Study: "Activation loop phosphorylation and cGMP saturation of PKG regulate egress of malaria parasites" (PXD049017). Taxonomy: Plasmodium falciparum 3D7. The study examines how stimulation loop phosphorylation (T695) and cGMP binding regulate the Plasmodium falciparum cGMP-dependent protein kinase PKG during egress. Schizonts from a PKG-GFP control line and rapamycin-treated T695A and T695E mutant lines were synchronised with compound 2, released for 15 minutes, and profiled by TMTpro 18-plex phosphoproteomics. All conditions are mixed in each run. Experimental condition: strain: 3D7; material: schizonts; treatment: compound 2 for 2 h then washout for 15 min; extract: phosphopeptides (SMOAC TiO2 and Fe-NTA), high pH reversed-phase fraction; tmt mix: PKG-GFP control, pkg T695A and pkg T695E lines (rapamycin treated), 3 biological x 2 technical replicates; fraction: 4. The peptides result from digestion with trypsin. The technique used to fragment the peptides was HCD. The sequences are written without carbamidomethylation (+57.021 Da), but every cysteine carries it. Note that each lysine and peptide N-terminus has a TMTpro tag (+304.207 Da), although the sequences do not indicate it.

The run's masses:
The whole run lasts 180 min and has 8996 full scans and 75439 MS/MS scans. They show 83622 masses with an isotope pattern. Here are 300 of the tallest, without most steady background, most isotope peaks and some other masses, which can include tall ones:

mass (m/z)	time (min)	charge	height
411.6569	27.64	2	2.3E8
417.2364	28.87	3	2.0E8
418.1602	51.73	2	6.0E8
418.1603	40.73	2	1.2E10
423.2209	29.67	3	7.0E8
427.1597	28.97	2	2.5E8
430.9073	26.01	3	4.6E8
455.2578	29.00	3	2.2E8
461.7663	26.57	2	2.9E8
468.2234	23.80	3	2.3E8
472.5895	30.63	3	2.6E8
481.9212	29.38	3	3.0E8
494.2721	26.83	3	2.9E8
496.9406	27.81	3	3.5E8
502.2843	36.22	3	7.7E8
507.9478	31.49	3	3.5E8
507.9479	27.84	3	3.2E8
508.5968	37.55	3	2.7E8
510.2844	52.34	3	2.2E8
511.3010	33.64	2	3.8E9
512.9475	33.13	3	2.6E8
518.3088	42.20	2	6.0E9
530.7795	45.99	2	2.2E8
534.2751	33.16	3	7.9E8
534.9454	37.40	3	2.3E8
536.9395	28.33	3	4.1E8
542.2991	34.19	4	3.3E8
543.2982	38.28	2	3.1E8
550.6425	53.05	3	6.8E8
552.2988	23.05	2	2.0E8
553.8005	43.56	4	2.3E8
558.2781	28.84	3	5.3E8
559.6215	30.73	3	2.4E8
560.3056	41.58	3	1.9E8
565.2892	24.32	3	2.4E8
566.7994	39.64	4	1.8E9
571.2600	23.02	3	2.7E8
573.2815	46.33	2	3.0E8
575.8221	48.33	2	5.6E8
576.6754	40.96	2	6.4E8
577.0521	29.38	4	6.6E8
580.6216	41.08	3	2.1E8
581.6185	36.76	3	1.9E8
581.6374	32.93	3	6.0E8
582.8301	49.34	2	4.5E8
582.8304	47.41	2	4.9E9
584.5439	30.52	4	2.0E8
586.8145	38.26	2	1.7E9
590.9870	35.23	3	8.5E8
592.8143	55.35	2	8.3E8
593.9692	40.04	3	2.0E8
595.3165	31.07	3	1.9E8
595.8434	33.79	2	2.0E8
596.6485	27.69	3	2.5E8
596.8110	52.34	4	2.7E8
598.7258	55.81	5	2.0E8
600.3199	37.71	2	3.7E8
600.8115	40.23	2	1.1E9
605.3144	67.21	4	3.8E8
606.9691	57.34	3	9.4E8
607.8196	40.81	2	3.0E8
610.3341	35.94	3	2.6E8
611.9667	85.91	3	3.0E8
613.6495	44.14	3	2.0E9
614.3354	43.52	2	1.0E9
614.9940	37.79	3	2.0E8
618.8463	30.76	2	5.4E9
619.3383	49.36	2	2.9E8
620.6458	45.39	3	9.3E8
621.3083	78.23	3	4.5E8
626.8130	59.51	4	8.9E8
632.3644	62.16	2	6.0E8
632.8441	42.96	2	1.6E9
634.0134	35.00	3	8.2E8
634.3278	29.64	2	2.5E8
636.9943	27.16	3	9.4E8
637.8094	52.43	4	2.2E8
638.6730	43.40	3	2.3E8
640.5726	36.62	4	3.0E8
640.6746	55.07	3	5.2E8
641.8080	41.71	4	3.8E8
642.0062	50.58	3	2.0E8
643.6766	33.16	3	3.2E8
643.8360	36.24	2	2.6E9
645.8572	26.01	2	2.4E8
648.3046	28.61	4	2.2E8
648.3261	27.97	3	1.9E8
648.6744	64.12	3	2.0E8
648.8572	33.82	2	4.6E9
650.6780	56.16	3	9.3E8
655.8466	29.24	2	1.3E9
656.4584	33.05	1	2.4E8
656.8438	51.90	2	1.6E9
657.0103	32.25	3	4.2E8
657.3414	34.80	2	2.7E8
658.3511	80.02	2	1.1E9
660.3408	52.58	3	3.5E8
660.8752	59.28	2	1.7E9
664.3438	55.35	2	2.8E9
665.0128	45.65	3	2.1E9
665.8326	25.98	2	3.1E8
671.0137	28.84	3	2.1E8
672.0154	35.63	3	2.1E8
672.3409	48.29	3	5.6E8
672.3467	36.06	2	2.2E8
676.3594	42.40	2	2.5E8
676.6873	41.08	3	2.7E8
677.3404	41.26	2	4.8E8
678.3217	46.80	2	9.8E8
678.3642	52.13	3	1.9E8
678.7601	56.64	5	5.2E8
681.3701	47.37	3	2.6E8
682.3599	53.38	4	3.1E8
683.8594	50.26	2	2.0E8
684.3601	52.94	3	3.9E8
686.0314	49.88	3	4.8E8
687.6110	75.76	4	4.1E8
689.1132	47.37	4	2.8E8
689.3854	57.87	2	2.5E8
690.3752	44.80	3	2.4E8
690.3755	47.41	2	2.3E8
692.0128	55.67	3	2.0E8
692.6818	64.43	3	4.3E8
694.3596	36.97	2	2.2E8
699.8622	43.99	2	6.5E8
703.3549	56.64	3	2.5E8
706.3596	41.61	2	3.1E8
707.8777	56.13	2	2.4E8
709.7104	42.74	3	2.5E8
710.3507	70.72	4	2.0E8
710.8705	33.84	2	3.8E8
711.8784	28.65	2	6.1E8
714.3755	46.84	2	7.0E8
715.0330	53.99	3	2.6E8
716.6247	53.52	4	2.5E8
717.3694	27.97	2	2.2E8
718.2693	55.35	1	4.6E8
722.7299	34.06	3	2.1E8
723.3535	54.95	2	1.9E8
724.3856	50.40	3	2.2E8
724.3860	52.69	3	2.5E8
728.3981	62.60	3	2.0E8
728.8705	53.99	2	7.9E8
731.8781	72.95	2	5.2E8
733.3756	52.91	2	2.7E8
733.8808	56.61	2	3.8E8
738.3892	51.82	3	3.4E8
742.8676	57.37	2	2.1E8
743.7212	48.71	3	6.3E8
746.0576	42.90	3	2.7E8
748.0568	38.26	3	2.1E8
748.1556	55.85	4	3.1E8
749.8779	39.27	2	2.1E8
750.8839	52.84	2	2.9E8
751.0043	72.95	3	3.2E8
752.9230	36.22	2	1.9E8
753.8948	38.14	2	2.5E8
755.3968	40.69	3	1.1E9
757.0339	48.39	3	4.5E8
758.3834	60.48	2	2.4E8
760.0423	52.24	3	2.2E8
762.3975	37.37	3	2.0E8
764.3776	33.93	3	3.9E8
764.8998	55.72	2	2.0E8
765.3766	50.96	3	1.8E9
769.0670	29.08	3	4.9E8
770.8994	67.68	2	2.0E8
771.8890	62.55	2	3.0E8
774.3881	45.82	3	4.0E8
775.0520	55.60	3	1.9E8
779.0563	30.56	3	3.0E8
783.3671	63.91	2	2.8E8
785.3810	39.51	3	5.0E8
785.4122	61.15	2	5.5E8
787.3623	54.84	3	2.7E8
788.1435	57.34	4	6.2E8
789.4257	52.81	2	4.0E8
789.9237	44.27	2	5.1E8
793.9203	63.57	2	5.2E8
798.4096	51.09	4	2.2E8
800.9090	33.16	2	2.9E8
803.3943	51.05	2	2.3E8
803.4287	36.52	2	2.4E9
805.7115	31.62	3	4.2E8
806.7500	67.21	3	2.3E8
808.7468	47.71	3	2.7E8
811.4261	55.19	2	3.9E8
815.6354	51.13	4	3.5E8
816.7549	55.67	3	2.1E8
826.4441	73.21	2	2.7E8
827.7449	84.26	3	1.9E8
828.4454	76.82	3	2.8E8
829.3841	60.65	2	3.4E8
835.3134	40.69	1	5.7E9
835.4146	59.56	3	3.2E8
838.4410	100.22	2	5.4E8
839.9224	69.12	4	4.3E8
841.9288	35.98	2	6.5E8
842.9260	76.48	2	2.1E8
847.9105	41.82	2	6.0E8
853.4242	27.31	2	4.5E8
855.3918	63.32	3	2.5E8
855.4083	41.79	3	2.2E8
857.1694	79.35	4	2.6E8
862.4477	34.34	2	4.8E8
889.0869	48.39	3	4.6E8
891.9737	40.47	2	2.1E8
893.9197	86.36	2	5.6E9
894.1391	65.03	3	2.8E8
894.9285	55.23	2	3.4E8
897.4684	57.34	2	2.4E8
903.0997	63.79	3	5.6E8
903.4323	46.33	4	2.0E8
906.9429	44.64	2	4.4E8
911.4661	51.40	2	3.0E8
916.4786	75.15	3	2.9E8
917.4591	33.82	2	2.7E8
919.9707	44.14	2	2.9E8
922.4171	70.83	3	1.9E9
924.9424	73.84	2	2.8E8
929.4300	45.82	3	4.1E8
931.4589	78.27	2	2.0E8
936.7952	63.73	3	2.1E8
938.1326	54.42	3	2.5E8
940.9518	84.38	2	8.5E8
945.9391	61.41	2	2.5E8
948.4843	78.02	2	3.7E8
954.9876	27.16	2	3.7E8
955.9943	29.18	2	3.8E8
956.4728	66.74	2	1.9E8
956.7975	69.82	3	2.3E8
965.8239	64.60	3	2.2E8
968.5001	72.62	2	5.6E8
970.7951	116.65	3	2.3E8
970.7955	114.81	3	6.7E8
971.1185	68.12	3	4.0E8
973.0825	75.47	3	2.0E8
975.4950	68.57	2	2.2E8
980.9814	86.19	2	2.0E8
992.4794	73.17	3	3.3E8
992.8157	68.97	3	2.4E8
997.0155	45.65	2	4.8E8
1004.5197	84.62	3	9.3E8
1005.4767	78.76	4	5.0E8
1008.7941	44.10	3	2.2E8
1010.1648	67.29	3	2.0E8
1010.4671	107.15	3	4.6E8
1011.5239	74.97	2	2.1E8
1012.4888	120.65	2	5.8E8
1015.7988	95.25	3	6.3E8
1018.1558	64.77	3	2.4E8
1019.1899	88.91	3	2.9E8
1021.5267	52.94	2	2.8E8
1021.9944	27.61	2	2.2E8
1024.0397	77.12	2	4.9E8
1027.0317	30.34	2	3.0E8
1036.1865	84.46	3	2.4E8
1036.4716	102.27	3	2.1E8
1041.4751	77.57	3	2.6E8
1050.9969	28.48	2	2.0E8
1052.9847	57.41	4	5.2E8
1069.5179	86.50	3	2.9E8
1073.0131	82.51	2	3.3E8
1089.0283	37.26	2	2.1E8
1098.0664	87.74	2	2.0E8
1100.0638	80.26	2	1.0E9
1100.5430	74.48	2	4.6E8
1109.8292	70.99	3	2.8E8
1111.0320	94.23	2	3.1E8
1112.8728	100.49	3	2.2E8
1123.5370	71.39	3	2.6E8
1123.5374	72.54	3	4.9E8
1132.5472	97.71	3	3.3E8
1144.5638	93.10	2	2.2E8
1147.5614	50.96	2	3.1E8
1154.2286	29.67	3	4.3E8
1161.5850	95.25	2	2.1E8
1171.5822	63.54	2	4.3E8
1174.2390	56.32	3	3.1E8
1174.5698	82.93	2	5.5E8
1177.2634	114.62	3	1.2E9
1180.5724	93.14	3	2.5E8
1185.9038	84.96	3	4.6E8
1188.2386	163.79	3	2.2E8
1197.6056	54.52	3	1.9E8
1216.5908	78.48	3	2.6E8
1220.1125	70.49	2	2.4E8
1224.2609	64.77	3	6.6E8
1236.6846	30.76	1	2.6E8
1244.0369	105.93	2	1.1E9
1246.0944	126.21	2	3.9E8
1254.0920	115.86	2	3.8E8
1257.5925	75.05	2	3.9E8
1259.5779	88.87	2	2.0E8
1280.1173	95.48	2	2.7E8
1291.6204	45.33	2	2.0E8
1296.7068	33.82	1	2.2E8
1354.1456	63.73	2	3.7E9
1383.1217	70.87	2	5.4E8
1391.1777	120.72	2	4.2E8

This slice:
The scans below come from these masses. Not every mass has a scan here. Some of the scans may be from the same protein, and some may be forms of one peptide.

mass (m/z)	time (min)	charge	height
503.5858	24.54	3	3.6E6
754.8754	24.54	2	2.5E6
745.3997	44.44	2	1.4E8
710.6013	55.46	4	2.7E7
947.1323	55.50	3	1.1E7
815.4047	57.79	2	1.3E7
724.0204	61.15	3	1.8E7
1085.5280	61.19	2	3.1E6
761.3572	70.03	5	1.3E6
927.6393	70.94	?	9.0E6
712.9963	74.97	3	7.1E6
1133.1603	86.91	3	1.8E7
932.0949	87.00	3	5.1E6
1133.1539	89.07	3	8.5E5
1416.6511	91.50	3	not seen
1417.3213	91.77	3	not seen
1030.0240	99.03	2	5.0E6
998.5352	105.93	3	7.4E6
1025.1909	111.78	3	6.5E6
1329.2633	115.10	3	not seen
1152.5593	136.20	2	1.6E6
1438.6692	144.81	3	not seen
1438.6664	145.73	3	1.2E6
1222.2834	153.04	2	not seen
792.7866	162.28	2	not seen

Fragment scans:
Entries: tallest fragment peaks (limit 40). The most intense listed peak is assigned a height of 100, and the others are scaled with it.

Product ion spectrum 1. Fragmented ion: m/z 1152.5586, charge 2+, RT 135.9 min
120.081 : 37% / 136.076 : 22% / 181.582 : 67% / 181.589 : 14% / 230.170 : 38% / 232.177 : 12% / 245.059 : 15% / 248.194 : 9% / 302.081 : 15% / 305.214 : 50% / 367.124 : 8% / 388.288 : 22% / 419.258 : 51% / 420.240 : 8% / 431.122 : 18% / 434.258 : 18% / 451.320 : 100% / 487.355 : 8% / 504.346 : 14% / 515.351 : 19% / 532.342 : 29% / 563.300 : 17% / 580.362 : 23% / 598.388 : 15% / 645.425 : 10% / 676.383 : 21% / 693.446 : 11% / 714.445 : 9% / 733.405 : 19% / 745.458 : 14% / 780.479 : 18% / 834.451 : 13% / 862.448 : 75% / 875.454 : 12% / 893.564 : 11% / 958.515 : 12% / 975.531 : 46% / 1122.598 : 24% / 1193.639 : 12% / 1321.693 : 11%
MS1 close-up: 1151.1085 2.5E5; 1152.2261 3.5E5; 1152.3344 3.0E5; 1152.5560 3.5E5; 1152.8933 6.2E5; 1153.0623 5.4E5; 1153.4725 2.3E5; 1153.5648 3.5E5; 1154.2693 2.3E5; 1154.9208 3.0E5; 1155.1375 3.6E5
Assigned peaks:
immonium F 120.081
cleaved tag 305.214
b1 419.258
y1 451.320
a2 504.346
b2 532.342
y2 598.388
b3 645.425
b4-98 714.445
y3 745.458
b6-98 958.515
Putative peptide: NILS(ph)EDMQEDFFK, 0.99
Protein: Uncharacterized protein (PF3D7_1464500, Q8IKJ2)

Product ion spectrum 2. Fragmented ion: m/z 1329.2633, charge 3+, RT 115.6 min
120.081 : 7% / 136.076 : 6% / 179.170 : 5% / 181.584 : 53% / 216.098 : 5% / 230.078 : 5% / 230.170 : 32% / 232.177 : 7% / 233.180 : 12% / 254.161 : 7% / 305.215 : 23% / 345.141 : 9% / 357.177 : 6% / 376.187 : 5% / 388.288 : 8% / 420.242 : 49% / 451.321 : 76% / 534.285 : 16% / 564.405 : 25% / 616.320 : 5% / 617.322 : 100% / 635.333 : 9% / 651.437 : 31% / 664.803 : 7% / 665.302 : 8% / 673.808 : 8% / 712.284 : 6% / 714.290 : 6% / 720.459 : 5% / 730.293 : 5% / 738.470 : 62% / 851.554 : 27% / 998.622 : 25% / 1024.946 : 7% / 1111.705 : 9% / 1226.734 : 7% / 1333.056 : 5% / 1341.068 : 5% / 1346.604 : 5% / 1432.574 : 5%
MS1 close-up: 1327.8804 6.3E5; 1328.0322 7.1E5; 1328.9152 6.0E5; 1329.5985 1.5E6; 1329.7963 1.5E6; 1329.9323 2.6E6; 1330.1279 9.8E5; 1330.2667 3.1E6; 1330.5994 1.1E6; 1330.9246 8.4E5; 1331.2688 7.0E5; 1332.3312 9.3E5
Assigned peaks: nothing assigned
Putative peptide: none found

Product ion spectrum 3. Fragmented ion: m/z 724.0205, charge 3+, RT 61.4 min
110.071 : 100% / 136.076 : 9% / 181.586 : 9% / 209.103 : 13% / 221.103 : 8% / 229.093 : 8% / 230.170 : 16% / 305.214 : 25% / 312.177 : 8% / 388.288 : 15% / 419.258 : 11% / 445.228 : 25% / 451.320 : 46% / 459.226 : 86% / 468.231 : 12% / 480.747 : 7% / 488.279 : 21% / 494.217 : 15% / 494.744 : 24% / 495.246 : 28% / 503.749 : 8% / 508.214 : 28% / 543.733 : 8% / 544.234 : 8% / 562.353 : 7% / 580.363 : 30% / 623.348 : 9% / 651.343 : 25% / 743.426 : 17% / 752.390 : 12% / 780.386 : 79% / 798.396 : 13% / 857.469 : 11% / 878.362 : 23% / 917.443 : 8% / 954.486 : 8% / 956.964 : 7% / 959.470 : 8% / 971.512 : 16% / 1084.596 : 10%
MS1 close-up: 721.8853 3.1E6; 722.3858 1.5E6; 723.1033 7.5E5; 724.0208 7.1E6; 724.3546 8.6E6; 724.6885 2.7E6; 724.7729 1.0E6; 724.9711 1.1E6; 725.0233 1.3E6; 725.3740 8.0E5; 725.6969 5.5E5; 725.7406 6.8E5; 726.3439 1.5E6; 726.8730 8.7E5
Assigned peaks:
immonium H 110.071
immonium Y 136.076
internal HA 209.103
internal NN 229.093
cleaved tag 305.214
b1 419.258
y1 451.320
b5-98^2+ 459.226
b2-98 488.279
b6-98^2+ 494.744
b6-98^2+ M+1 495.246
b5^2+ 508.214
b6^2+ 543.733
b6^2+ M+1 544.234
y2-18 562.353
y2 580.363
b3-98 651.343
y3 743.426
b4-98 780.386
y4 857.469
b4 878.362
b5-98 917.443
y5-17 954.486
y5 971.512
y6 1084.596
Putative peptide: NS(ph)YEHAINNYEK, 0.99
Protein: Uncharacterized protein (PF3D7_1464500, Q8IKJ2)

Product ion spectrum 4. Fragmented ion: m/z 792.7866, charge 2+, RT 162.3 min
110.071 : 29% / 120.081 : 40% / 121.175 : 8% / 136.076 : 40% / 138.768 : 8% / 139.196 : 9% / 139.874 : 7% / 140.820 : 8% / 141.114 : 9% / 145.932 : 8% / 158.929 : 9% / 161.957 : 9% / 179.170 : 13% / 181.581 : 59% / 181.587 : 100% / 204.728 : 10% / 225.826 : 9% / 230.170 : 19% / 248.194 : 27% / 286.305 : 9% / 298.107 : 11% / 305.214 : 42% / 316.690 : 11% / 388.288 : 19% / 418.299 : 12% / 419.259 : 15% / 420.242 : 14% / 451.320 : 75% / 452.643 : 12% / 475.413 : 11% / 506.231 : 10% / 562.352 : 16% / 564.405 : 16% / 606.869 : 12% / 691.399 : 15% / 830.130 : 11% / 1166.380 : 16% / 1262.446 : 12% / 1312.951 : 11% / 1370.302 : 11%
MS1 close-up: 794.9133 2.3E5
Assigned peaks: nothing assigned
Putative peptide: unknown

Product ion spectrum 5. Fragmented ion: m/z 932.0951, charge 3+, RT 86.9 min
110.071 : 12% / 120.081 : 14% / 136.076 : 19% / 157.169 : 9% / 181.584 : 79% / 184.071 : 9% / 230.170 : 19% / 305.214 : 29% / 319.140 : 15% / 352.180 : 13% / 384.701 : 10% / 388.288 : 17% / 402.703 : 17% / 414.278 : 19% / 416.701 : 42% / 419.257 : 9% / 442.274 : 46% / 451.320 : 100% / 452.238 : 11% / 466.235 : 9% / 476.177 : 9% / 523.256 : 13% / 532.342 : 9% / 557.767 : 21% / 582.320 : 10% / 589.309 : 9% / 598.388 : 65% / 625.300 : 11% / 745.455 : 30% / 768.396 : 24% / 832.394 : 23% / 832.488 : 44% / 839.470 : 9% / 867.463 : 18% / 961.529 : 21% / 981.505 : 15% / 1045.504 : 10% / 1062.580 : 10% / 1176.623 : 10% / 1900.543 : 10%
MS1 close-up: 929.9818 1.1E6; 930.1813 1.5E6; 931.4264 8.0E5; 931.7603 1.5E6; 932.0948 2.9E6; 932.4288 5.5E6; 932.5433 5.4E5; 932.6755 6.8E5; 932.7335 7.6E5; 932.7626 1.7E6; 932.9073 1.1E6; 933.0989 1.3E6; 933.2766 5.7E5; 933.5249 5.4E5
Assigned peaks:
immonium H 110.071
immonium F 120.081
immonium Y 136.076
cleaved tag 305.214
b3^2+ 352.180
a1 414.278
b4^2+ 416.701
b1 442.274
y1 451.320
b5^2+ 466.235
b6^2+ 523.256
b7-98^2+ 557.767
b2 589.309
y2 598.388
y3 745.455
b4-64 768.396
b4 832.394
y4 832.488
b5-64 867.463
y5 961.529
b6-64 981.505
b6 1045.504
y6 1062.580
y7 1176.623
Putative peptide: HM(ox)NEVNS(ph)YENNTESFFK, 0.98
Protein: Uncharacterized protein (PF3D7_1464500, Q8IKJ2)

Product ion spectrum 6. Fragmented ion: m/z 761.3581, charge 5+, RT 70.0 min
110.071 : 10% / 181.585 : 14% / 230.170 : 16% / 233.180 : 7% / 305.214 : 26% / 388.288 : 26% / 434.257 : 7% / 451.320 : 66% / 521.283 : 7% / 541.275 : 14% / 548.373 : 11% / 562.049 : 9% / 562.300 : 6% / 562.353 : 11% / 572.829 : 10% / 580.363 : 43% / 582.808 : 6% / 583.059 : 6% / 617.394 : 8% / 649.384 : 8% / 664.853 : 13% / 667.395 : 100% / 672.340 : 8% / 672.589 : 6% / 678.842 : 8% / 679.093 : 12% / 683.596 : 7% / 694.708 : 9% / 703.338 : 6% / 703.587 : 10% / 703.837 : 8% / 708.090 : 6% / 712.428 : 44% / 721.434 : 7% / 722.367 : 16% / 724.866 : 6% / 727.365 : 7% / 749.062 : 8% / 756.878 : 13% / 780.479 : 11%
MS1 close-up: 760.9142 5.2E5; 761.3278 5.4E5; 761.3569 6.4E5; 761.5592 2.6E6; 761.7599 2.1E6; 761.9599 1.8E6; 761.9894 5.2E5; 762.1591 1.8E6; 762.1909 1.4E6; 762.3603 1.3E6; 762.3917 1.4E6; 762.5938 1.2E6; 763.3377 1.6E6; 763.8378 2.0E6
Assigned peaks: nothing assigned
Putative peptide: unidentified

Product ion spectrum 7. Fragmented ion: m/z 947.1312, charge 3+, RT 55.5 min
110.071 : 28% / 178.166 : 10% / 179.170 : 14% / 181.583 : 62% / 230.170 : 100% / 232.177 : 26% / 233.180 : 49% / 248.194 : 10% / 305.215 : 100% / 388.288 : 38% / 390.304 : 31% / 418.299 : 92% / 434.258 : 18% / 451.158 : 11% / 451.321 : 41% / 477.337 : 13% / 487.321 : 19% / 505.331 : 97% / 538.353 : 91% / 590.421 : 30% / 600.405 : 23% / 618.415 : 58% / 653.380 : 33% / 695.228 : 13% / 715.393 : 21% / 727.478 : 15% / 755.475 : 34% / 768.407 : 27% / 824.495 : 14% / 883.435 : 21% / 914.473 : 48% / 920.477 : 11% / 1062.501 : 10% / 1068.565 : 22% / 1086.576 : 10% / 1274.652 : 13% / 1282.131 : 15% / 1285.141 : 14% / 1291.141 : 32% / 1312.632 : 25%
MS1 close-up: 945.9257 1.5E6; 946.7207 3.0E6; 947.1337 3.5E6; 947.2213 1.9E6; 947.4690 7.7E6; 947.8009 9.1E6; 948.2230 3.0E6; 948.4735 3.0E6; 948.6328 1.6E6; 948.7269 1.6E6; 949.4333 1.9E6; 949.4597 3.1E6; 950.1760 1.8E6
Assigned peaks:
immonium H 110.071
cleaved tag 305.215
a1 390.304
b1 418.299
y1 451.321
a2 477.337
b2-18 487.321
b2 505.331
y2 538.353
a3 590.421
b3-18 600.405
b3 618.415
y3 653.380
y7^2+ 715.393
a4 727.478
b4 755.475
y4 768.407
b5-98 824.495
y5 883.435
p-98^3+ 914.473
y13-98^2+ 1062.501
b7-98 1068.565
b9-98 1312.632
Putative peptide: LSIHS(ph)EDEDNKDDDSK, 0.99
Protein: Helicase ATP-binding domain-containing protein (PF3D7_1302500, Q8IET9)

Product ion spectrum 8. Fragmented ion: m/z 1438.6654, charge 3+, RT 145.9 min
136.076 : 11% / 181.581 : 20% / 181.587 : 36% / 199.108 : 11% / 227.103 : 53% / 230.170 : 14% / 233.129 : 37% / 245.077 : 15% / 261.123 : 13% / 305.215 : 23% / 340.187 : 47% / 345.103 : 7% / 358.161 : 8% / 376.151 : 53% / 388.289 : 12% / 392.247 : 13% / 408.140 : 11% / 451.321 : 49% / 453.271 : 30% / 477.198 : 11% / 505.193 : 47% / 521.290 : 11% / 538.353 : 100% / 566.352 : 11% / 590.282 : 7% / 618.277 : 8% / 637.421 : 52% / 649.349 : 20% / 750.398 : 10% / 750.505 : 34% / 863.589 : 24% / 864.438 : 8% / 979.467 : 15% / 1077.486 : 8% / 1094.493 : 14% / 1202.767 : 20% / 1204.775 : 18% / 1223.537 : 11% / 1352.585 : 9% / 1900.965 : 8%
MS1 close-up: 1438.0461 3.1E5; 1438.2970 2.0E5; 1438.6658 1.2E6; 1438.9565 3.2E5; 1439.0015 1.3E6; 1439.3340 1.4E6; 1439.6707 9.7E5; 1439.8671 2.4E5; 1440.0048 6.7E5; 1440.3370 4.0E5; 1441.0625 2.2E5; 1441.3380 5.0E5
Assigned peaks:
immonium Y 136.076
internal PE-28 199.108
internal PE 227.103
internal PY-28 233.129
internal DE 245.077
internal PY 261.123
cleaved tag 305.215
internal PEI 340.187
internal NDD 345.103
internal DEI 358.161
internal PYD 376.151
b1 392.247
internal YDE 408.140
y1 451.321
internal PEIL 453.271
internal PYDE 505.193
b2 521.290
y2 538.353
internal PEILL 566.352
internal PYDEI 618.277
y3 637.421
b3 649.349
b4 750.398
y4 750.505
y5 863.589
b5 864.438
b6 979.467
b7 1094.493
y8 1202.767
b8 1223.537
b9 1352.585
Putative peptide: SEQTNDDEENSDTDNDLPYDEIST(ph)PEILLVSK, 0.45; alternatively SEQTNDDEENSDTDNDLPYDEIS(ph)TPEILLVSK, 0.20; alternatively SEQTNDDEENS(ph)DTDNDLPYDEISTPEILLVSK, 0.15; alternatively SEQTNDDEENSDT(ph)DNDLPYDEISTPEILLVSK, 0.05; alternatively another sequence or form, 0.15
Protein: Voldacs domain-containing protein, putative (PF3D7_1333800, A0A5K1K8U1)

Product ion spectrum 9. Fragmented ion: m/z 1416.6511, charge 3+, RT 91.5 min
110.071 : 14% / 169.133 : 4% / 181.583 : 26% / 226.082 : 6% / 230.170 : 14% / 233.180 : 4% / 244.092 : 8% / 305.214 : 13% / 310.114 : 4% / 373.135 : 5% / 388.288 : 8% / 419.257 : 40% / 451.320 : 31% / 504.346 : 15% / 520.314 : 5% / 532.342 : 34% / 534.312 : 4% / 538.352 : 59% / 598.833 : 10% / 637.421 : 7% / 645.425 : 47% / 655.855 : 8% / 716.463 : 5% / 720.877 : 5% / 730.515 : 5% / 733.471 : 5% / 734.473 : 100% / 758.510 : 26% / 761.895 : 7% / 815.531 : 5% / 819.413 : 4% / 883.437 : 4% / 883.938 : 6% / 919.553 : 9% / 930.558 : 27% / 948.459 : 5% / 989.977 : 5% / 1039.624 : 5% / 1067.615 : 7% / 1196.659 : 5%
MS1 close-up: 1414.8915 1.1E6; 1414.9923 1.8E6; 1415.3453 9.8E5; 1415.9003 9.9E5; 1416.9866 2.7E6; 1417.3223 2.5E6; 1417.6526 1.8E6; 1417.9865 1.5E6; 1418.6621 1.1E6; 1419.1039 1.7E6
Assigned peaks:
immonium H 110.071
internal EN-18 226.082
internal EN 244.092
cleaved tag 305.214
internal GDH 310.114
internal ENE 373.135
b1 419.257
y1 451.320
a2 504.346
b2 532.342
b7^2+ 534.312
y2 538.352
b8^2+ 598.833
y3 637.421
b3 645.425
b9^2+ 655.855
y4-18 716.463
a4 730.515
y4 734.473
b4 758.510
b11-98^2+ 761.895
b5 815.531
b13-98^2+ 883.437
b13-98^2+ M+1 883.938
y6 919.553
b6 930.558
a7 1039.624
b7 1067.615
b8 1196.659
Putative peptide: NILIGDHENET(ph)NEETYEDENELDNNGQPVSK, 0.98
Protein: Protein GCN20 (PF3D7_1121700, Q8IIE9)

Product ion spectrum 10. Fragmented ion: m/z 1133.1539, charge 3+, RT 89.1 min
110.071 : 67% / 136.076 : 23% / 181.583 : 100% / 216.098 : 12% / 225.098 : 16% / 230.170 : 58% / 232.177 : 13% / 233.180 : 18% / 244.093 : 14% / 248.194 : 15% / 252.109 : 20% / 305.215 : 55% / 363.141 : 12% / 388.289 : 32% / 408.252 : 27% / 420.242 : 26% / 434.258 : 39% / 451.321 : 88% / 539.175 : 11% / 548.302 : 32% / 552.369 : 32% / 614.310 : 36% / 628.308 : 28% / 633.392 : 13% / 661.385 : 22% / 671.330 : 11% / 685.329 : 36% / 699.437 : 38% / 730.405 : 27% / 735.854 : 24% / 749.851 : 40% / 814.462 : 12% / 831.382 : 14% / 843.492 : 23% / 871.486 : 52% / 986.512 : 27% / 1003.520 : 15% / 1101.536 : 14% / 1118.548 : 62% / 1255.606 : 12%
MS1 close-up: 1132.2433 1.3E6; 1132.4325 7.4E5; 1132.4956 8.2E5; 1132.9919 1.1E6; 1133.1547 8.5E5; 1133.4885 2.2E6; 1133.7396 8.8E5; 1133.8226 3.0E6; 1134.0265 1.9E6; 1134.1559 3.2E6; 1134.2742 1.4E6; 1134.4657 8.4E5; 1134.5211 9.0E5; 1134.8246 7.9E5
Assigned peaks:
immonium H 110.071
immonium Y 136.076
internal TN 216.098
internal NE 244.093
internal HN 252.109
cleaved tag 305.215
b1 434.258
y1 451.321
b2 548.302
y2 552.369
b8-98^2+ 628.308
a3 633.392
b3 661.385
b9-98^2+ 685.329
y3 699.437
b4-98 730.405
b10-98^2+ 749.851
y4 814.462
b11-98^2+ 831.382
b5-98 843.492
y5 871.486
b6-98 1003.520
b7-98 1118.548
b8-98 1255.606
Putative peptide: ENLS(ph)LCDHNEYTNYCDNGDFTK, 0.90
Protein: Uncharacterized protein (PF3D7_1464500, Q8IKJ2)

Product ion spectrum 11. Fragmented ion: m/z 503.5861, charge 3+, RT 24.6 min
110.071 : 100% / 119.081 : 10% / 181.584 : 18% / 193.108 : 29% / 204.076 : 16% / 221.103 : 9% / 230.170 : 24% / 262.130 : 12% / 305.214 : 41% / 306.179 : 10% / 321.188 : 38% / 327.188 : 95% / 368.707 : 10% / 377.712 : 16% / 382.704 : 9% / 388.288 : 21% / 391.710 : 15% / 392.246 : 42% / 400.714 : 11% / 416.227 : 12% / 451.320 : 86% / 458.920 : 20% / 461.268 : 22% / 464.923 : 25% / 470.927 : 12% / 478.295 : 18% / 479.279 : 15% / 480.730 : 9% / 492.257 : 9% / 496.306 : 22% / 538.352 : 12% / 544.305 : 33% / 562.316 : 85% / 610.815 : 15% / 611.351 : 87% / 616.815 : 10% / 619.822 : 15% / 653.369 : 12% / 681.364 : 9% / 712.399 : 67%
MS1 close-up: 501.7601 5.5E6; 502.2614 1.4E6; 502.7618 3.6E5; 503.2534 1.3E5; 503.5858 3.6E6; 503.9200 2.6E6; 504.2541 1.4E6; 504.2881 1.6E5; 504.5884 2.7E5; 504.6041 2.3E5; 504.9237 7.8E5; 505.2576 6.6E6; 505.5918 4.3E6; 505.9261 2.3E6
Assigned peaks:
immonium H 110.071
cleaved tag 305.214
y2^2+ 306.179
b1 392.246
b5-98^2+ 400.714
y4-18^2+ 416.227
y1 451.320
b2-18 461.268
p-98^3+ 470.927
b2 479.279
b6-98^2+ 480.730
b3-98 562.316
y2 611.351
y3 712.399
Putative peptide: SST(ph)HTCK, 0.85; alternatively SS(ph)THTCK, 0.10
Protein: Uncharacterized protein (PF3D7_1464500, Q8IKJ2)

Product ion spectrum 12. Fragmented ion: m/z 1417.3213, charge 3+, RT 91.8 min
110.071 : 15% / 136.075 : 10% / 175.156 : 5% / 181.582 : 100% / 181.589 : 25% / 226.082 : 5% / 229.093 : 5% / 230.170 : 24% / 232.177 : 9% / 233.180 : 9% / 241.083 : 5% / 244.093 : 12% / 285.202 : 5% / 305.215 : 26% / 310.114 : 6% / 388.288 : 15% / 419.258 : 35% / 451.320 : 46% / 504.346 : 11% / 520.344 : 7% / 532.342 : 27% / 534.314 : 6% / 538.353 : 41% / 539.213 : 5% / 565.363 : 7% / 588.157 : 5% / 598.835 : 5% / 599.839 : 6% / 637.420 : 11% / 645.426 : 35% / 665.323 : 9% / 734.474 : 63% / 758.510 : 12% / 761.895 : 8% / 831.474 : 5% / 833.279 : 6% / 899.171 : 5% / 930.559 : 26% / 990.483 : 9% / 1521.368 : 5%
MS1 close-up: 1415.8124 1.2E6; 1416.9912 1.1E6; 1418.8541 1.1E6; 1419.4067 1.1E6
Assigned peaks:
immonium H 110.071
immonium Y 136.075
internal EN-18 226.082
internal NN 229.093
internal EN 244.093
cleaved tag 305.215
internal GDH 310.114
b1 419.258
y1 451.320
a2 504.346
y2-18 520.344
b2 532.342
b7^2+ 534.314
y2 538.353
b8^2+ 598.835
y3 637.420
b3 645.426
y4 734.474
b4 758.510
b11-98^2+ 761.895
b6 930.559
Putative peptide: NILIGDHENET(ph)NEETYEDENELDNNGQPVSK via the M+2 peak, 0.60; alternatively NILIGDHENETNEET(ph)YEDENELDNNGQPVSK via the M+2 peak, 0.10; alternatively NILIGDHENET(ph)NEETYEDENELDNN(deam)GQPVSK via the M+1 peak, 0.05; alternatively another sequence or form, 0.25
Protein: Protein GCN20 (PF3D7_1121700, Q8IIE9), if the peptide is right

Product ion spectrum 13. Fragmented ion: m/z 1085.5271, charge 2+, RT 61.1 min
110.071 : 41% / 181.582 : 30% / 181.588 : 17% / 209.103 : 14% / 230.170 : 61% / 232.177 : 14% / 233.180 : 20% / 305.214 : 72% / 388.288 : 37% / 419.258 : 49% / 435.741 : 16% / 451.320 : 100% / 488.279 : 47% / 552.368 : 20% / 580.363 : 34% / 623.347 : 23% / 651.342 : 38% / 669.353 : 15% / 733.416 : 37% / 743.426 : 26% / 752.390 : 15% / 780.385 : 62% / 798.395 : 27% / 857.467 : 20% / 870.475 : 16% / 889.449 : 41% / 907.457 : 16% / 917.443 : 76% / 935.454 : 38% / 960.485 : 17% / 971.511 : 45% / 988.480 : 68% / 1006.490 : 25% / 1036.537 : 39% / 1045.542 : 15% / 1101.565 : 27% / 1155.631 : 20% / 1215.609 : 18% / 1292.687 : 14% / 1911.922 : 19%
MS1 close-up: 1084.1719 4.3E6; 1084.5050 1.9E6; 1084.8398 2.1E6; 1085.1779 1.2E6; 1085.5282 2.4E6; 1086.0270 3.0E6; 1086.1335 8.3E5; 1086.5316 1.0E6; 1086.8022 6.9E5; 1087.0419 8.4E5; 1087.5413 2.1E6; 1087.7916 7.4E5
The same neutral mass as scan 3, at another charge and at about the same time. Recurring here: scan 3's b1, y1, y2, y3, y4 and y5.
Assigned peaks:
immonium H 110.071
internal HA 209.103
cleaved tag 305.214
b1 419.258
y1 451.320
b2-98 488.279
y2 580.363
b3-98 651.342
y3 743.426
b4-98 780.385
y4 857.467
b5-98 917.443
y5 971.511
b6-98 988.480
p-98^2+ 1036.537
b7-98 1101.565
y7 1155.631
b8-98 1215.609
y8 1292.687
Putative peptide: NS(ph)YEHAINNYEK, 0.99
Protein: Uncharacterized protein (PF3D7_1464500, Q8IKJ2)

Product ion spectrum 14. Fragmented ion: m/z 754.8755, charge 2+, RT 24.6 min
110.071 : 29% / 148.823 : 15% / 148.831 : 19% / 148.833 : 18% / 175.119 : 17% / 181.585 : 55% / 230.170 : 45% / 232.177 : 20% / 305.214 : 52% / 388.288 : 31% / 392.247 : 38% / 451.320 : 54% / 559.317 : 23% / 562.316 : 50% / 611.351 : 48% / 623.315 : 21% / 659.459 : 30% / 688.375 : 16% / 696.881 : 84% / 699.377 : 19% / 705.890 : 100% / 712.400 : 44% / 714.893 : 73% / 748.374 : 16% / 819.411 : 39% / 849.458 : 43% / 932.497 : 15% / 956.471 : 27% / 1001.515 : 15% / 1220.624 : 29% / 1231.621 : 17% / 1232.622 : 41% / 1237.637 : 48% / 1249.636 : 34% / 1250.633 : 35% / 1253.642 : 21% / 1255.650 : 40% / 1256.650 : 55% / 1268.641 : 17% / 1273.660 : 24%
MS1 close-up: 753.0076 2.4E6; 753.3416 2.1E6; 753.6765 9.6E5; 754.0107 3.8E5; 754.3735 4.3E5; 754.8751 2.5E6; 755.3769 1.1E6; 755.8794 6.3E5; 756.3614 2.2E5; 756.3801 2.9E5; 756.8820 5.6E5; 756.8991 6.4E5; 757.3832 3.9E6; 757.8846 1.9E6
Same neutral mass as scan 11, in a different charge state and at about the same time. Recurring here: that scan's b1, y1, y2 and y3.
Assigned peaks:
immonium H 110.071
cleaved tag 305.214
b1 392.247
y1 451.320
b3-98 562.316
y2 611.351
b4-98 699.377
p-98^2+ 705.890
y3 712.400
y4 849.458
y5-98 932.497
Putative peptide: SST(ph)HTCK, 0.60; alternatively SS(ph)THTCK, 0.40
Protein: Uncharacterized protein (PF3D7_1464500, Q8IKJ2)

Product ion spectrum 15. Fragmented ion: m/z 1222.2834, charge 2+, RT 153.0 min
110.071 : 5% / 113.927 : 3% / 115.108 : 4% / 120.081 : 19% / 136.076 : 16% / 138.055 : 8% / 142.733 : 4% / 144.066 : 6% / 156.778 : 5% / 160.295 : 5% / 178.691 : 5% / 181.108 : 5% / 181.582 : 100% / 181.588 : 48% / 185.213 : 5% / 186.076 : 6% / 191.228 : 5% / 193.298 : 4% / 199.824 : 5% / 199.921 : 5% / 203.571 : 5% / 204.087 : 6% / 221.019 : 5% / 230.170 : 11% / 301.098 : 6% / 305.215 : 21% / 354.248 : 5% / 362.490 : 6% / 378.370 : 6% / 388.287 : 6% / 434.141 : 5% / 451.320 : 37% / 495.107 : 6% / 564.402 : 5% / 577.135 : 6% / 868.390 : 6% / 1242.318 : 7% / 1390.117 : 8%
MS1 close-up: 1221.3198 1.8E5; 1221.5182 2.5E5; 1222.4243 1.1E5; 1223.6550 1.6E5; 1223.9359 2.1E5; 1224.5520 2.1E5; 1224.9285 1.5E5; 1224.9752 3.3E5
Assigned peaks: nothing assigned
Putative peptide: unassigned

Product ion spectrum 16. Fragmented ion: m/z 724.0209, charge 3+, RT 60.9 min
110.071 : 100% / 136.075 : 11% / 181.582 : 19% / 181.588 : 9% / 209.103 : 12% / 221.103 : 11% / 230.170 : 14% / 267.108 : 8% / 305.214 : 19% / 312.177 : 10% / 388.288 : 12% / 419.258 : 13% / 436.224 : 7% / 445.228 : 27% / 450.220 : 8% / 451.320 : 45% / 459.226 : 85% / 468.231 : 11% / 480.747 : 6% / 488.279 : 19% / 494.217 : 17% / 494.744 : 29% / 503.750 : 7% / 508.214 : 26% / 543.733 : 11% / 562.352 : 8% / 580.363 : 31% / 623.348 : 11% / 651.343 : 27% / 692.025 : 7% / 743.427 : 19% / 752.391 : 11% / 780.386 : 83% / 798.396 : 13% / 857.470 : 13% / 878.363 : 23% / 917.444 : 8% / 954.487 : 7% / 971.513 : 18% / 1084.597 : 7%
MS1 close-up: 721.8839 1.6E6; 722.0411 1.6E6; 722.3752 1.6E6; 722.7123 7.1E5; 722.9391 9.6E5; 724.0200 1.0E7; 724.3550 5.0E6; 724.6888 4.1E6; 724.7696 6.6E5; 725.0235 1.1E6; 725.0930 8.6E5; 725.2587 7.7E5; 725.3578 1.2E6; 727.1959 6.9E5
The same precursor as scan 3 and at about the same time. Recurring here: that scan's b5^2+, b6^2+, y1, y2, y3, y4, y5 and y6.
Assigned peaks:
immonium H 110.071
immonium Y 136.075
internal HA 209.103
internal EH 267.108
cleaved tag 305.214
b1 419.258
y1 451.320
b5-98^2+ 459.226
b2-98 488.279
b6-98^2+ 494.744
b5^2+ 508.214
b6^2+ 543.733
y2-18 562.352
y2 580.363
b3-98 651.343
y3 743.427
b4-98 780.386
y4 857.470
b4 878.363
b5-98 917.444
y5-17 954.487
y5 971.513
y6 1084.597
Putative peptide: NS(ph)YEHAINNYEK, 0.99
Protein: Uncharacterized protein (PF3D7_1464500, Q8IKJ2)

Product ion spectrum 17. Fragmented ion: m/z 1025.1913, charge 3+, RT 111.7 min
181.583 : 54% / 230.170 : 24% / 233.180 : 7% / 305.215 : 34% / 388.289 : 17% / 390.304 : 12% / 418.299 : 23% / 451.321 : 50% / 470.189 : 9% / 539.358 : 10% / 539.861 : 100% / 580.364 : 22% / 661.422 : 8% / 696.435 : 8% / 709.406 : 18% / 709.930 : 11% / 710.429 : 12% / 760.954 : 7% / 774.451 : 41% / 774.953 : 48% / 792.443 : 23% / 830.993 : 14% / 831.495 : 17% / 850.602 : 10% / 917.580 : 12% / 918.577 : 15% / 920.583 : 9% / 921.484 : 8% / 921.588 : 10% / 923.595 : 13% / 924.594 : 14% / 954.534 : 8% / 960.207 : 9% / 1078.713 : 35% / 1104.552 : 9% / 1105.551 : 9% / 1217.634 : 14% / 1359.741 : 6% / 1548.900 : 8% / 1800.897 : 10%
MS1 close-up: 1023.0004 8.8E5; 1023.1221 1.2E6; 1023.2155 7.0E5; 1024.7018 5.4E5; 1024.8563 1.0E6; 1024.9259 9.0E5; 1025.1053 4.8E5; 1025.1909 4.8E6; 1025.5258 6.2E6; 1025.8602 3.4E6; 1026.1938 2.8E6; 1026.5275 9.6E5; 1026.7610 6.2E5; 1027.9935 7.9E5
Assigned peaks:
cleaved tag 305.215
a1 390.304
b1 418.299
y1 451.321
internal PNEE 470.189
b4^2+ 539.861
y2 580.364
internal KLD 661.422
y3 709.406
b7^2+ 709.930
b7^2+ M+1 710.429
b8^2+ 774.451
b8^2+ M+1 774.953
y4-98 792.443
b9^2+ 830.993
b9^2+ M+1 831.495
b2 850.602
y5-98 921.484
b4 1078.713
Putative peptide: IKLDPNEEILS(ph)NET(ph)EEK, 0.99
Protein: Protein GCN20 (PF3D7_1121700, Q8IIE9)

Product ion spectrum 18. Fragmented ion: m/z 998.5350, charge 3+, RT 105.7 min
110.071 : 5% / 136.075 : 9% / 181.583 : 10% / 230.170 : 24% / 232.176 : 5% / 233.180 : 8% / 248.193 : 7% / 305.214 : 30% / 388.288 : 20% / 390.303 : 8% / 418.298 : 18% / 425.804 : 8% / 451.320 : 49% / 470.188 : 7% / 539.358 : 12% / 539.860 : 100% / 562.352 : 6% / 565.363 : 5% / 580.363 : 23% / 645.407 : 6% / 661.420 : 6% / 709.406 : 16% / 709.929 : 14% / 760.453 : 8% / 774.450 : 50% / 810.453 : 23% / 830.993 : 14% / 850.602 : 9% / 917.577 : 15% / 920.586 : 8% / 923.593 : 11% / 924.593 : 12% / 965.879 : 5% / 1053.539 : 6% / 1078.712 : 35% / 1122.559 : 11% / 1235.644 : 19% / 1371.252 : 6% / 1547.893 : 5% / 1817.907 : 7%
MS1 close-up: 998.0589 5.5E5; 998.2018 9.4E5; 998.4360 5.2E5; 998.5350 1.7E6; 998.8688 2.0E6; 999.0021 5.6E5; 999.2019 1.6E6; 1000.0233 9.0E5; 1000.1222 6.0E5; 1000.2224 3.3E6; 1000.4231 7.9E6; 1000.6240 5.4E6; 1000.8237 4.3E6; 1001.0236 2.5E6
Relative to scan 17, this peptide measures about 79.97 Da lighter. Recurring here: scan 17's b4, b4^2+, b7^2+, b8^2+, b9^2+, y1, y2 and y3.
Assigned peaks:
cleaved tag 305.214
a1 390.303
b1 418.298
b2^2+ 425.804
y1 451.320
internal PNEE 470.188
b4^2+ 539.860
y2-18 562.352
y2 580.363
b6^2+ 645.407
internal KLD 661.420
y3 709.406
b7^2+ 709.929
b8^2+ 774.450
y4 810.453
b9^2+ 830.993
b2 850.602
p-98^3+ 965.879
y6 1053.539
b4 1078.712
y7-98 1122.559
y8-98 1235.644
b8 1547.893
y13-98 1817.907
Putative peptide: IKLDPNEEILS(ph)NETEEK, 0.99
Protein: Protein GCN20 (PF3D7_1121700, Q8IIE9)

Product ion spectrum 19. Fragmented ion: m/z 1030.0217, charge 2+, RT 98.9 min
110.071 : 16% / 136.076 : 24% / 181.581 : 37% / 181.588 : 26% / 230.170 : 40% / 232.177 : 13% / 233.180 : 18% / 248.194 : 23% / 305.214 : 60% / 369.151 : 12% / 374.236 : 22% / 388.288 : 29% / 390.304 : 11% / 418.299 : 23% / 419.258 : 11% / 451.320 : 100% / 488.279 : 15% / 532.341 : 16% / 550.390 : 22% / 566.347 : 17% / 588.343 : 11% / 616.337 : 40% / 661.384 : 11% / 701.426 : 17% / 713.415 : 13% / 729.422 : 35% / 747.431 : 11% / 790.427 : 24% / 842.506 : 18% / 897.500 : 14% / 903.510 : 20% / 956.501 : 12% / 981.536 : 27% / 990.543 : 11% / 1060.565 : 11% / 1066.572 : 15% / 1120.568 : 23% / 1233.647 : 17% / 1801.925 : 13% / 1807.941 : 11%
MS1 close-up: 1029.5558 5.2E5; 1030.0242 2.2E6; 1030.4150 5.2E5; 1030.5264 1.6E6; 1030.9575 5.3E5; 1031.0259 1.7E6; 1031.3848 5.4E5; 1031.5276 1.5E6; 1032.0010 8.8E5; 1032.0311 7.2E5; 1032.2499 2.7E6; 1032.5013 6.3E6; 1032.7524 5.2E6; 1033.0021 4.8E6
Assigned peaks:
immonium Y 136.076
cleaved tag 305.214
y1 451.320
b2-98 488.279
y2 566.347
b3-98 616.337
y3 713.415
b4-98 729.422
b5-98 842.506
y5 956.501
Putative peptide: S(ph)NQIIYNEFDK, 0.99
Protein: Uncharacterized protein (PF3D7_1464500, Q8IKJ2)

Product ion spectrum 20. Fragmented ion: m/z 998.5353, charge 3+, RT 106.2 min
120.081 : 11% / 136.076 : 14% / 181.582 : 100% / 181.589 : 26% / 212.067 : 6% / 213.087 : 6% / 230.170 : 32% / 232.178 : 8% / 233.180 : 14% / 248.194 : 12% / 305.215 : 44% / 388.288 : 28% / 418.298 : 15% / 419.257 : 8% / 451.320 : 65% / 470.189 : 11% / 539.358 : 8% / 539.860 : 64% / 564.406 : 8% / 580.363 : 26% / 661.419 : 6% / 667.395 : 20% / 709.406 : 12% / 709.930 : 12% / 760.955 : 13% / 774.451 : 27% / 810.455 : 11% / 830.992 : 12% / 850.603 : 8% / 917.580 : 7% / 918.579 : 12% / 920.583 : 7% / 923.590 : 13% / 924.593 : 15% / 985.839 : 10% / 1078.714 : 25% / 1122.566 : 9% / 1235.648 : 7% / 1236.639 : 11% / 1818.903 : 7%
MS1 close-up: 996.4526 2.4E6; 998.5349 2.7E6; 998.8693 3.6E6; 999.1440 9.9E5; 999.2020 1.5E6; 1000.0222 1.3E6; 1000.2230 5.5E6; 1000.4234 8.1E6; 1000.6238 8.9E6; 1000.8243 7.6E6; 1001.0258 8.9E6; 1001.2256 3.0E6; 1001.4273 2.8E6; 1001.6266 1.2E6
Same precursor as scan 18 and at about the same time. Recurring here: scan 18's b4^2+, b7^2+, b8^2+, b9^2+, y1, y2, y3 and y4.
Assigned peaks:
cleaved tag 305.215
b1 418.298
y1 451.320
internal PNEE 470.189
b4^2+ 539.860
y2 580.363
internal KLD 661.419
y3 709.406
b7^2+ 709.930
b8^2+ 774.451
y4 810.455
b9^2+ 830.992
b2 850.603
b4 1078.714
y7-98 1122.566
y8-98 1235.648
Putative peptide: IKLDPNEEILS(ph)NETEEK, 0.95
Protein: Protein GCN20 (PF3D7_1121700, Q8IIE9)

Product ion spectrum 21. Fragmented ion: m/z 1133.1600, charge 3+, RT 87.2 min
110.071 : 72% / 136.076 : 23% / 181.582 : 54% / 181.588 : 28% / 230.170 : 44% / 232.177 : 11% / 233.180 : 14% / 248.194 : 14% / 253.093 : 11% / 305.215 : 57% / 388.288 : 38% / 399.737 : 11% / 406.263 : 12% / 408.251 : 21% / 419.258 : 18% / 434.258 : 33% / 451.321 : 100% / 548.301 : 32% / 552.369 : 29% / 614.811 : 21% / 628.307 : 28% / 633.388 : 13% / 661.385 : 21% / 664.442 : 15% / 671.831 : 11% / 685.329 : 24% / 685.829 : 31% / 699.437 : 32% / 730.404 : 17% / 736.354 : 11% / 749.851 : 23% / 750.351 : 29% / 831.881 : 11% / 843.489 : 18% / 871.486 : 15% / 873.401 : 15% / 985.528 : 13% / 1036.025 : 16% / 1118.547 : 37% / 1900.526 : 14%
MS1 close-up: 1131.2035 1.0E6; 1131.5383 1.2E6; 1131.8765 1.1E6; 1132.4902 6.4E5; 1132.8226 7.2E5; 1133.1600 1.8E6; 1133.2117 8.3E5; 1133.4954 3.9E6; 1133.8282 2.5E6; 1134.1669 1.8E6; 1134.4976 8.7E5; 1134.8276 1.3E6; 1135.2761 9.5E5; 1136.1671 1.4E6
Same precursor as scan 10, but 2 min earlier. The peaks in common include that scan's b1, b2, b3, y1, y2, y3 and y5.
Assigned peaks:
immonium H 110.071
immonium Y 136.076
internal DH 253.093
cleaved tag 305.215
a1 406.263
b1 434.258
y1 451.321
b2 548.301
y2 552.369
b8-98^2+ 628.307
a3 633.388
b3 661.385
b9-98^2+ 685.329
b9-98^2+ M+1 685.829
y3 699.437
b4-98 730.404
b10-98^2+ 749.851
b10-98^2+ M+1 750.351
b5-98 843.489
y5 871.486
y6 985.528
b7-98 1118.547
Putative peptide: ENLS(ph)LCDHNEYTNYCDNGDFTK, 0.99
Protein: Uncharacterized protein (PF3D7_1464500, Q8IKJ2)

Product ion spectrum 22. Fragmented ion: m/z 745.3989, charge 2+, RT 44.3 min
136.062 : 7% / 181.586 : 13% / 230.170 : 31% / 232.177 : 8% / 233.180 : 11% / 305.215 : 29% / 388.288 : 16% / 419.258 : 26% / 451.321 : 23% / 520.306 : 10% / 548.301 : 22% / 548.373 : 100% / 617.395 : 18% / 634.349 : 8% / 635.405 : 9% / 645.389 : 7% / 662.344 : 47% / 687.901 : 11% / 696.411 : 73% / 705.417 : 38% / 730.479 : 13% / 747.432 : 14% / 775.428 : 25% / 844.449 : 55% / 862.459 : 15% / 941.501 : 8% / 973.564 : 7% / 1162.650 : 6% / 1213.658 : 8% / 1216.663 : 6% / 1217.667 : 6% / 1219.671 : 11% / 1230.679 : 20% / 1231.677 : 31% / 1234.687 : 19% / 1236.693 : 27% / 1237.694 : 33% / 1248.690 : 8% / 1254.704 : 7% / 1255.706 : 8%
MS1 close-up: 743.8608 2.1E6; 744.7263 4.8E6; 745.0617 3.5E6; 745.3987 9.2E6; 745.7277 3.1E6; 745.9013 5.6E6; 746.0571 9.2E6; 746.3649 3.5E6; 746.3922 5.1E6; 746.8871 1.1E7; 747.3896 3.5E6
Assigned peaks:
cleaved tag 305.215
b1 419.258
y1 451.321
a2 520.306
b2 548.301
y2 548.373
y3-98 617.395
a3 634.349
b3 662.344
p-98^2+ 696.411
y4-98 730.479
a4 747.432
b4 775.428
b5-98 844.449
b6-98 941.501
y6-98 973.564
Putative peptide: NENIS(ph)PK, 0.99
Protein: Alternative splicing factor ASF-1, putative (PF3D7_1119800, Q8IIG9)

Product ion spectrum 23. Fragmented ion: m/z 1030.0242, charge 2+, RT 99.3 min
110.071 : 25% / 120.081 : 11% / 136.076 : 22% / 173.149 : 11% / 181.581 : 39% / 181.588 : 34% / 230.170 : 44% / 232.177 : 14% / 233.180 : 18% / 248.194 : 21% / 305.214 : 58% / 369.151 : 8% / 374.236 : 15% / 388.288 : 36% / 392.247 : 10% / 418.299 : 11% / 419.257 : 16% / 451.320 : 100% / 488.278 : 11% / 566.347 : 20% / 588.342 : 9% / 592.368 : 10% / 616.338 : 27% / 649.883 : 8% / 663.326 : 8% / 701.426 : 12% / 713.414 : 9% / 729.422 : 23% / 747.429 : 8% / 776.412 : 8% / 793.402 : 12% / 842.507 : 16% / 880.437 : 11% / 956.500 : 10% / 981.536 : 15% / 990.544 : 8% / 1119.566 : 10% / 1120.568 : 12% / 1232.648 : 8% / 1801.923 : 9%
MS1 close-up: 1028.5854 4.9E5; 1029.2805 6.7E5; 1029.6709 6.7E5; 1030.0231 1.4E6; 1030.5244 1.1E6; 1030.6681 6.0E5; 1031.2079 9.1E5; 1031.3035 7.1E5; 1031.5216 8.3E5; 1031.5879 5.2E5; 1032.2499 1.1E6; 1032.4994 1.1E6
The same precursor as scan 19 and at about the same time. The peaks in common include scan 19's y1, y2, y3 and y5.
Assigned peaks:
immonium F 120.081
immonium Y 136.076
cleaved tag 305.214
y1 451.320
b2-98 488.278
y2 566.347
b3-98 616.338
y3 713.414
b4-98 729.422
b5-98 842.507
y5 956.500
y6 1119.566
y6 M+1 1120.568
y7 1232.648
Putative peptide: S(ph)NQIIYNEFDK, 0.99
Protein: Uncharacterized protein (PF3D7_1464500, Q8IKJ2)

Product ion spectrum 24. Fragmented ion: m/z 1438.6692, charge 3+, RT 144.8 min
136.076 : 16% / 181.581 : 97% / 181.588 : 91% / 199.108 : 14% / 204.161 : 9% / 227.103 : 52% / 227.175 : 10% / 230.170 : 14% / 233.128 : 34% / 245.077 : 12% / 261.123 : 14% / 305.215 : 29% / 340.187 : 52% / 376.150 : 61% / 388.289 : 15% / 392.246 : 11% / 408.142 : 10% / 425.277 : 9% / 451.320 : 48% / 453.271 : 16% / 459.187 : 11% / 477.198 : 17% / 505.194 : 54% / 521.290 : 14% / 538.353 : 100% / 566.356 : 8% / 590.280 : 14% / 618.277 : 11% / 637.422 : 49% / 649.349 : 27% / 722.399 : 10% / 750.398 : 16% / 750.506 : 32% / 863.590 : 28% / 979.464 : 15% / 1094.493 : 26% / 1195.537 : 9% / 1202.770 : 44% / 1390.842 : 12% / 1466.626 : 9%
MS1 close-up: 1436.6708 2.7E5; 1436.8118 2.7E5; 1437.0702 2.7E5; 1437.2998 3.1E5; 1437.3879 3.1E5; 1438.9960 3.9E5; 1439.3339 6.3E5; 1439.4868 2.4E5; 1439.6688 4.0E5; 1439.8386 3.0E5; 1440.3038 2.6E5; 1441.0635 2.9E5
Assigned peaks:
immonium Y 136.076
cleaved tag 305.215
internal PEI 340.187
internal PYD 376.150
b1 392.246
internal YDE 408.142
y1 451.320
internal PEIL 453.271
internal QTND 459.187
internal PYDE 505.194
b2 521.290
y2 538.353
internal PEILL 566.356
internal PYDEI 618.277
y3 637.422
b3 649.349
a4 722.399
b4 750.398
y4 750.506
y5 863.590
b6 979.464
b7 1094.493
y8 1202.770
y10 1390.842
b10 1466.626
Putative peptide: SEQTNDDEENS(ph)DTDNDLPYDEISTPEILLVSK, 0.30; alternatively SEQTNDDEENSDT(ph)DNDLPYDEISTPEILLVSK, 0.20; alternatively SEQTNDDEENSDTDNDLPYDEIST(ph)PEILLVSK, 0.15; alternatively SEQTNDDEENSDTDNDLPY(ph)DEISTPEILLVSK, 0.15; alternatively another sequence or form, 0.20
Protein: Voldacs domain-containing protein, putative (PF3D7_1333800, A0A5K1K8U1), if the peptide is right

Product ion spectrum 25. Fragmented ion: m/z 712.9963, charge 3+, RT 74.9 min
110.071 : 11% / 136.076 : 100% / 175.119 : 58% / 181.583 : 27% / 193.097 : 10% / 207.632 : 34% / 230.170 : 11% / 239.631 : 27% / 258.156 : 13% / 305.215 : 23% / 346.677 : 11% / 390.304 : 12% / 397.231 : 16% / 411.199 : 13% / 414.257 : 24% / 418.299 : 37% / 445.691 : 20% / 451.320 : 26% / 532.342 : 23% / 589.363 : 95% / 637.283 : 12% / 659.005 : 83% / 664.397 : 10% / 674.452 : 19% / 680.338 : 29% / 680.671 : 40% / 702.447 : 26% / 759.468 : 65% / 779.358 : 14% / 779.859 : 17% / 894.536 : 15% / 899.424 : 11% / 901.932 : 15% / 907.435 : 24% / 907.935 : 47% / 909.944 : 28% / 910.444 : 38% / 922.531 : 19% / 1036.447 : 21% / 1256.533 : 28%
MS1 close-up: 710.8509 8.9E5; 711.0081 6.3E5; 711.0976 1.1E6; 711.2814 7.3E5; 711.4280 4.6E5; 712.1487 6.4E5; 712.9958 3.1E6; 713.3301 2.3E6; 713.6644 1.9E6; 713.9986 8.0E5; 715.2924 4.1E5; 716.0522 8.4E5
Assigned peaks:
immonium Y 136.076
y1 175.119
y3-64^2+ 207.632
y3^2+ 239.631
cleaved tag 305.215
a1 390.304
y3-64 414.257
b1 418.299
b2 532.342
b3 589.363
a4 674.452
p-98^3+ 680.338
p-98^3+ M+1 680.671
b4 702.447
b5 759.468
a6 894.536
b6 922.531
Putative peptide: INGIGYYS(ph)EYDM(ox)RR, 0.55; alternatively INGIGYYSEY(ph)DM(ox)RR, 0.30; alternatively INGIGYY(ph)SEYDM(ox)RR, 0.10
Protein: Uncharacterized protein (PF3D7_1464500, Q8IKJ2)

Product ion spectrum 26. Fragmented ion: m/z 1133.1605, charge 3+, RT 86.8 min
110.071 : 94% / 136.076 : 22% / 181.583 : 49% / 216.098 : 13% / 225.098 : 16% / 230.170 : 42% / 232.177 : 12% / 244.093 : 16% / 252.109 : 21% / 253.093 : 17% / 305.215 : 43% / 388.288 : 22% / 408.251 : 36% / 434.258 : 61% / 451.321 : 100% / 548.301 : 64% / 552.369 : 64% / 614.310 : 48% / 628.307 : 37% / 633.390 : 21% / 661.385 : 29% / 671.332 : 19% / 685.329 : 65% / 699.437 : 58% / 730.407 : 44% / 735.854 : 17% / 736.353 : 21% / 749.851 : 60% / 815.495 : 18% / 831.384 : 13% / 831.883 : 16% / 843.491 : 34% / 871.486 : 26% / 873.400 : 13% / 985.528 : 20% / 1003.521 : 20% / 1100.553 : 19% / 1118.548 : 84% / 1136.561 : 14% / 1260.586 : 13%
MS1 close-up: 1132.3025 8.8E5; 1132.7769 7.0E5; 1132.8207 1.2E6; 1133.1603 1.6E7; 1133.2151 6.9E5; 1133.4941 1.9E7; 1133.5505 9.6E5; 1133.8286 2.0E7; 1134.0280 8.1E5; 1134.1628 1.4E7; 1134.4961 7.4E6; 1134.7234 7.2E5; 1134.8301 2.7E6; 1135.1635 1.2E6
The same precursor as scan 21 and at about the same time. The peaks in common include scan 21's b1, b2, b3, y1, y2, y3, y5 and y6.
Assigned peaks:
immonium H 110.071
immonium Y 136.076
internal TN 216.098
internal DH-28 225.098
internal NE 244.093
internal HN 252.109
internal DH 253.093
cleaved tag 305.215
b1 434.258
y1 451.321
b2 548.301
y2 552.369
b8-98^2+ 628.307
a3 633.390
b3 661.385
b9-98^2+ 685.329
y3 699.437
b4-98 730.407
b10-98^2+ 749.851
b11-98^2+ 831.384
b11-98^2+ M+1 831.883
b5-98 843.491
y5 871.486
y6 985.528
b6-98 1003.521
y7 1100.553
b7-98 1118.548
y8 1260.586
Putative peptide: ENLS(ph)LCDHNEYTNYCDNGDFTK, 0.99
Protein: Uncharacterized protein (PF3D7_1464500, Q8IKJ2)

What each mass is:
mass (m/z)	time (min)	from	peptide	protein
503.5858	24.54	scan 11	SST(ph)HTCK (site uncertain)	Uncharacterized protein (Q8IKJ2)
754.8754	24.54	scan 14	SST(ph)HTCK (site uncertain)	Uncharacterized protein (Q8IKJ2)
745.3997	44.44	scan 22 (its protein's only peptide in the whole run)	NENIS(ph)PK	Alternative splicing factor ASF-1, putative (Q8IIG9) (rests on one peptide)
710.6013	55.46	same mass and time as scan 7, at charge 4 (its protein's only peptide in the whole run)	LSIHS(ph)EDEDNKDDDSK	Helicase ATP-binding domain-containing protein (Q8IET9) (rests on one peptide)
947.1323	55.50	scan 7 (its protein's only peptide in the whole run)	LSIHS(ph)EDEDNKDDDSK	Helicase ATP-binding domain-containing protein (Q8IET9) (rests on one peptide)
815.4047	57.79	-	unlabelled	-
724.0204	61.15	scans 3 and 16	NS(ph)YEHAINNYEK	Uncharacterized protein (Q8IKJ2)
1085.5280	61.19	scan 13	NS(ph)YEHAINNYEK	Uncharacterized protein (Q8IKJ2)
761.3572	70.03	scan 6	unlabelled	-
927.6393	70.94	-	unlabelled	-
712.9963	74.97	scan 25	INGIGYYS(ph)EYDM(ox)RR (site uncertain)	Uncharacterized protein (Q8IKJ2)
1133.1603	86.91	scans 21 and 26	ENLS(ph)LCDHNEYTNYCDNGDFTK	Uncharacterized protein (Q8IKJ2)
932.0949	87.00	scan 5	HM(ox)NEVNS(ph)YENNTESFFK	Uncharacterized protein (Q8IKJ2)
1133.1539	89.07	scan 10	ENLS(ph)LCDHNEYTNYCDNGDFTK	Uncharacterized protein (Q8IKJ2)
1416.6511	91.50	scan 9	NILIGDHENET(ph)NEETYEDENELDNNGQPVSK	Protein GCN20 (Q8IIE9)
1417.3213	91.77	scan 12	NILIGDHENET(ph)NEETYEDENELDNNGQPVSK via the M+2 peak (uncertain)	Protein GCN20 (Q8IIE9), if the peptide is right
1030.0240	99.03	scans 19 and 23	S(ph)NQIIYNEFDK	Uncharacterized protein (Q8IKJ2)
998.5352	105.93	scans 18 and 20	IKLDPNEEILS(ph)NETEEK	Protein GCN20 (Q8IIE9)
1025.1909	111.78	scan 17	IKLDPNEEILS(ph)NET(ph)EEK	Protein GCN20 (Q8IIE9)
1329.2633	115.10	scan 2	unlabelled	-
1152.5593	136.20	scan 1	NILS(ph)EDMQEDFFK	Uncharacterized protein (Q8IKJ2)
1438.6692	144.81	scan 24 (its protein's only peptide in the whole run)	SEQTNDDEENS(ph)DTDNDLPYDEISTPEILLVSK (only a guess)	Voldacs domain-containing protein, putative (A0A5K1K8U1), if the peptide is right (rests on one peptide)
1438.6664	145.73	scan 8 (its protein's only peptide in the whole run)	SEQTNDDEENSDTDNDLPYDEIST(ph)PEILLVSK (site uncertain)	Voldacs domain-containing protein, putative (A0A5K1K8U1) (rests on one peptide)
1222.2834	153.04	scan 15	unlabelled	-
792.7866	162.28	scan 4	unlabelled	-

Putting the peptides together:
- Scans 1, 3, 5, 10, 11, 13, 14, 16, 19, 21, 23, 25 and 26: 7 peptides of Uncharacterized protein (PF3D7_1464500, Q8IKJ2). These scans cover residues 2130-2141, 2201-2217, 2388-2409, 2477-2490, 2601-2613, 2803-2809 and 2817-2827 of its 3251 residues.
- Scans 9, 17, 18 and 20: 2 peptides of Protein GCN20 (PF3D7_1121700, Q8IIE9). These scans cover residues 295-311 and 571-601 of its 815 residues. Scan 12 may belong here too.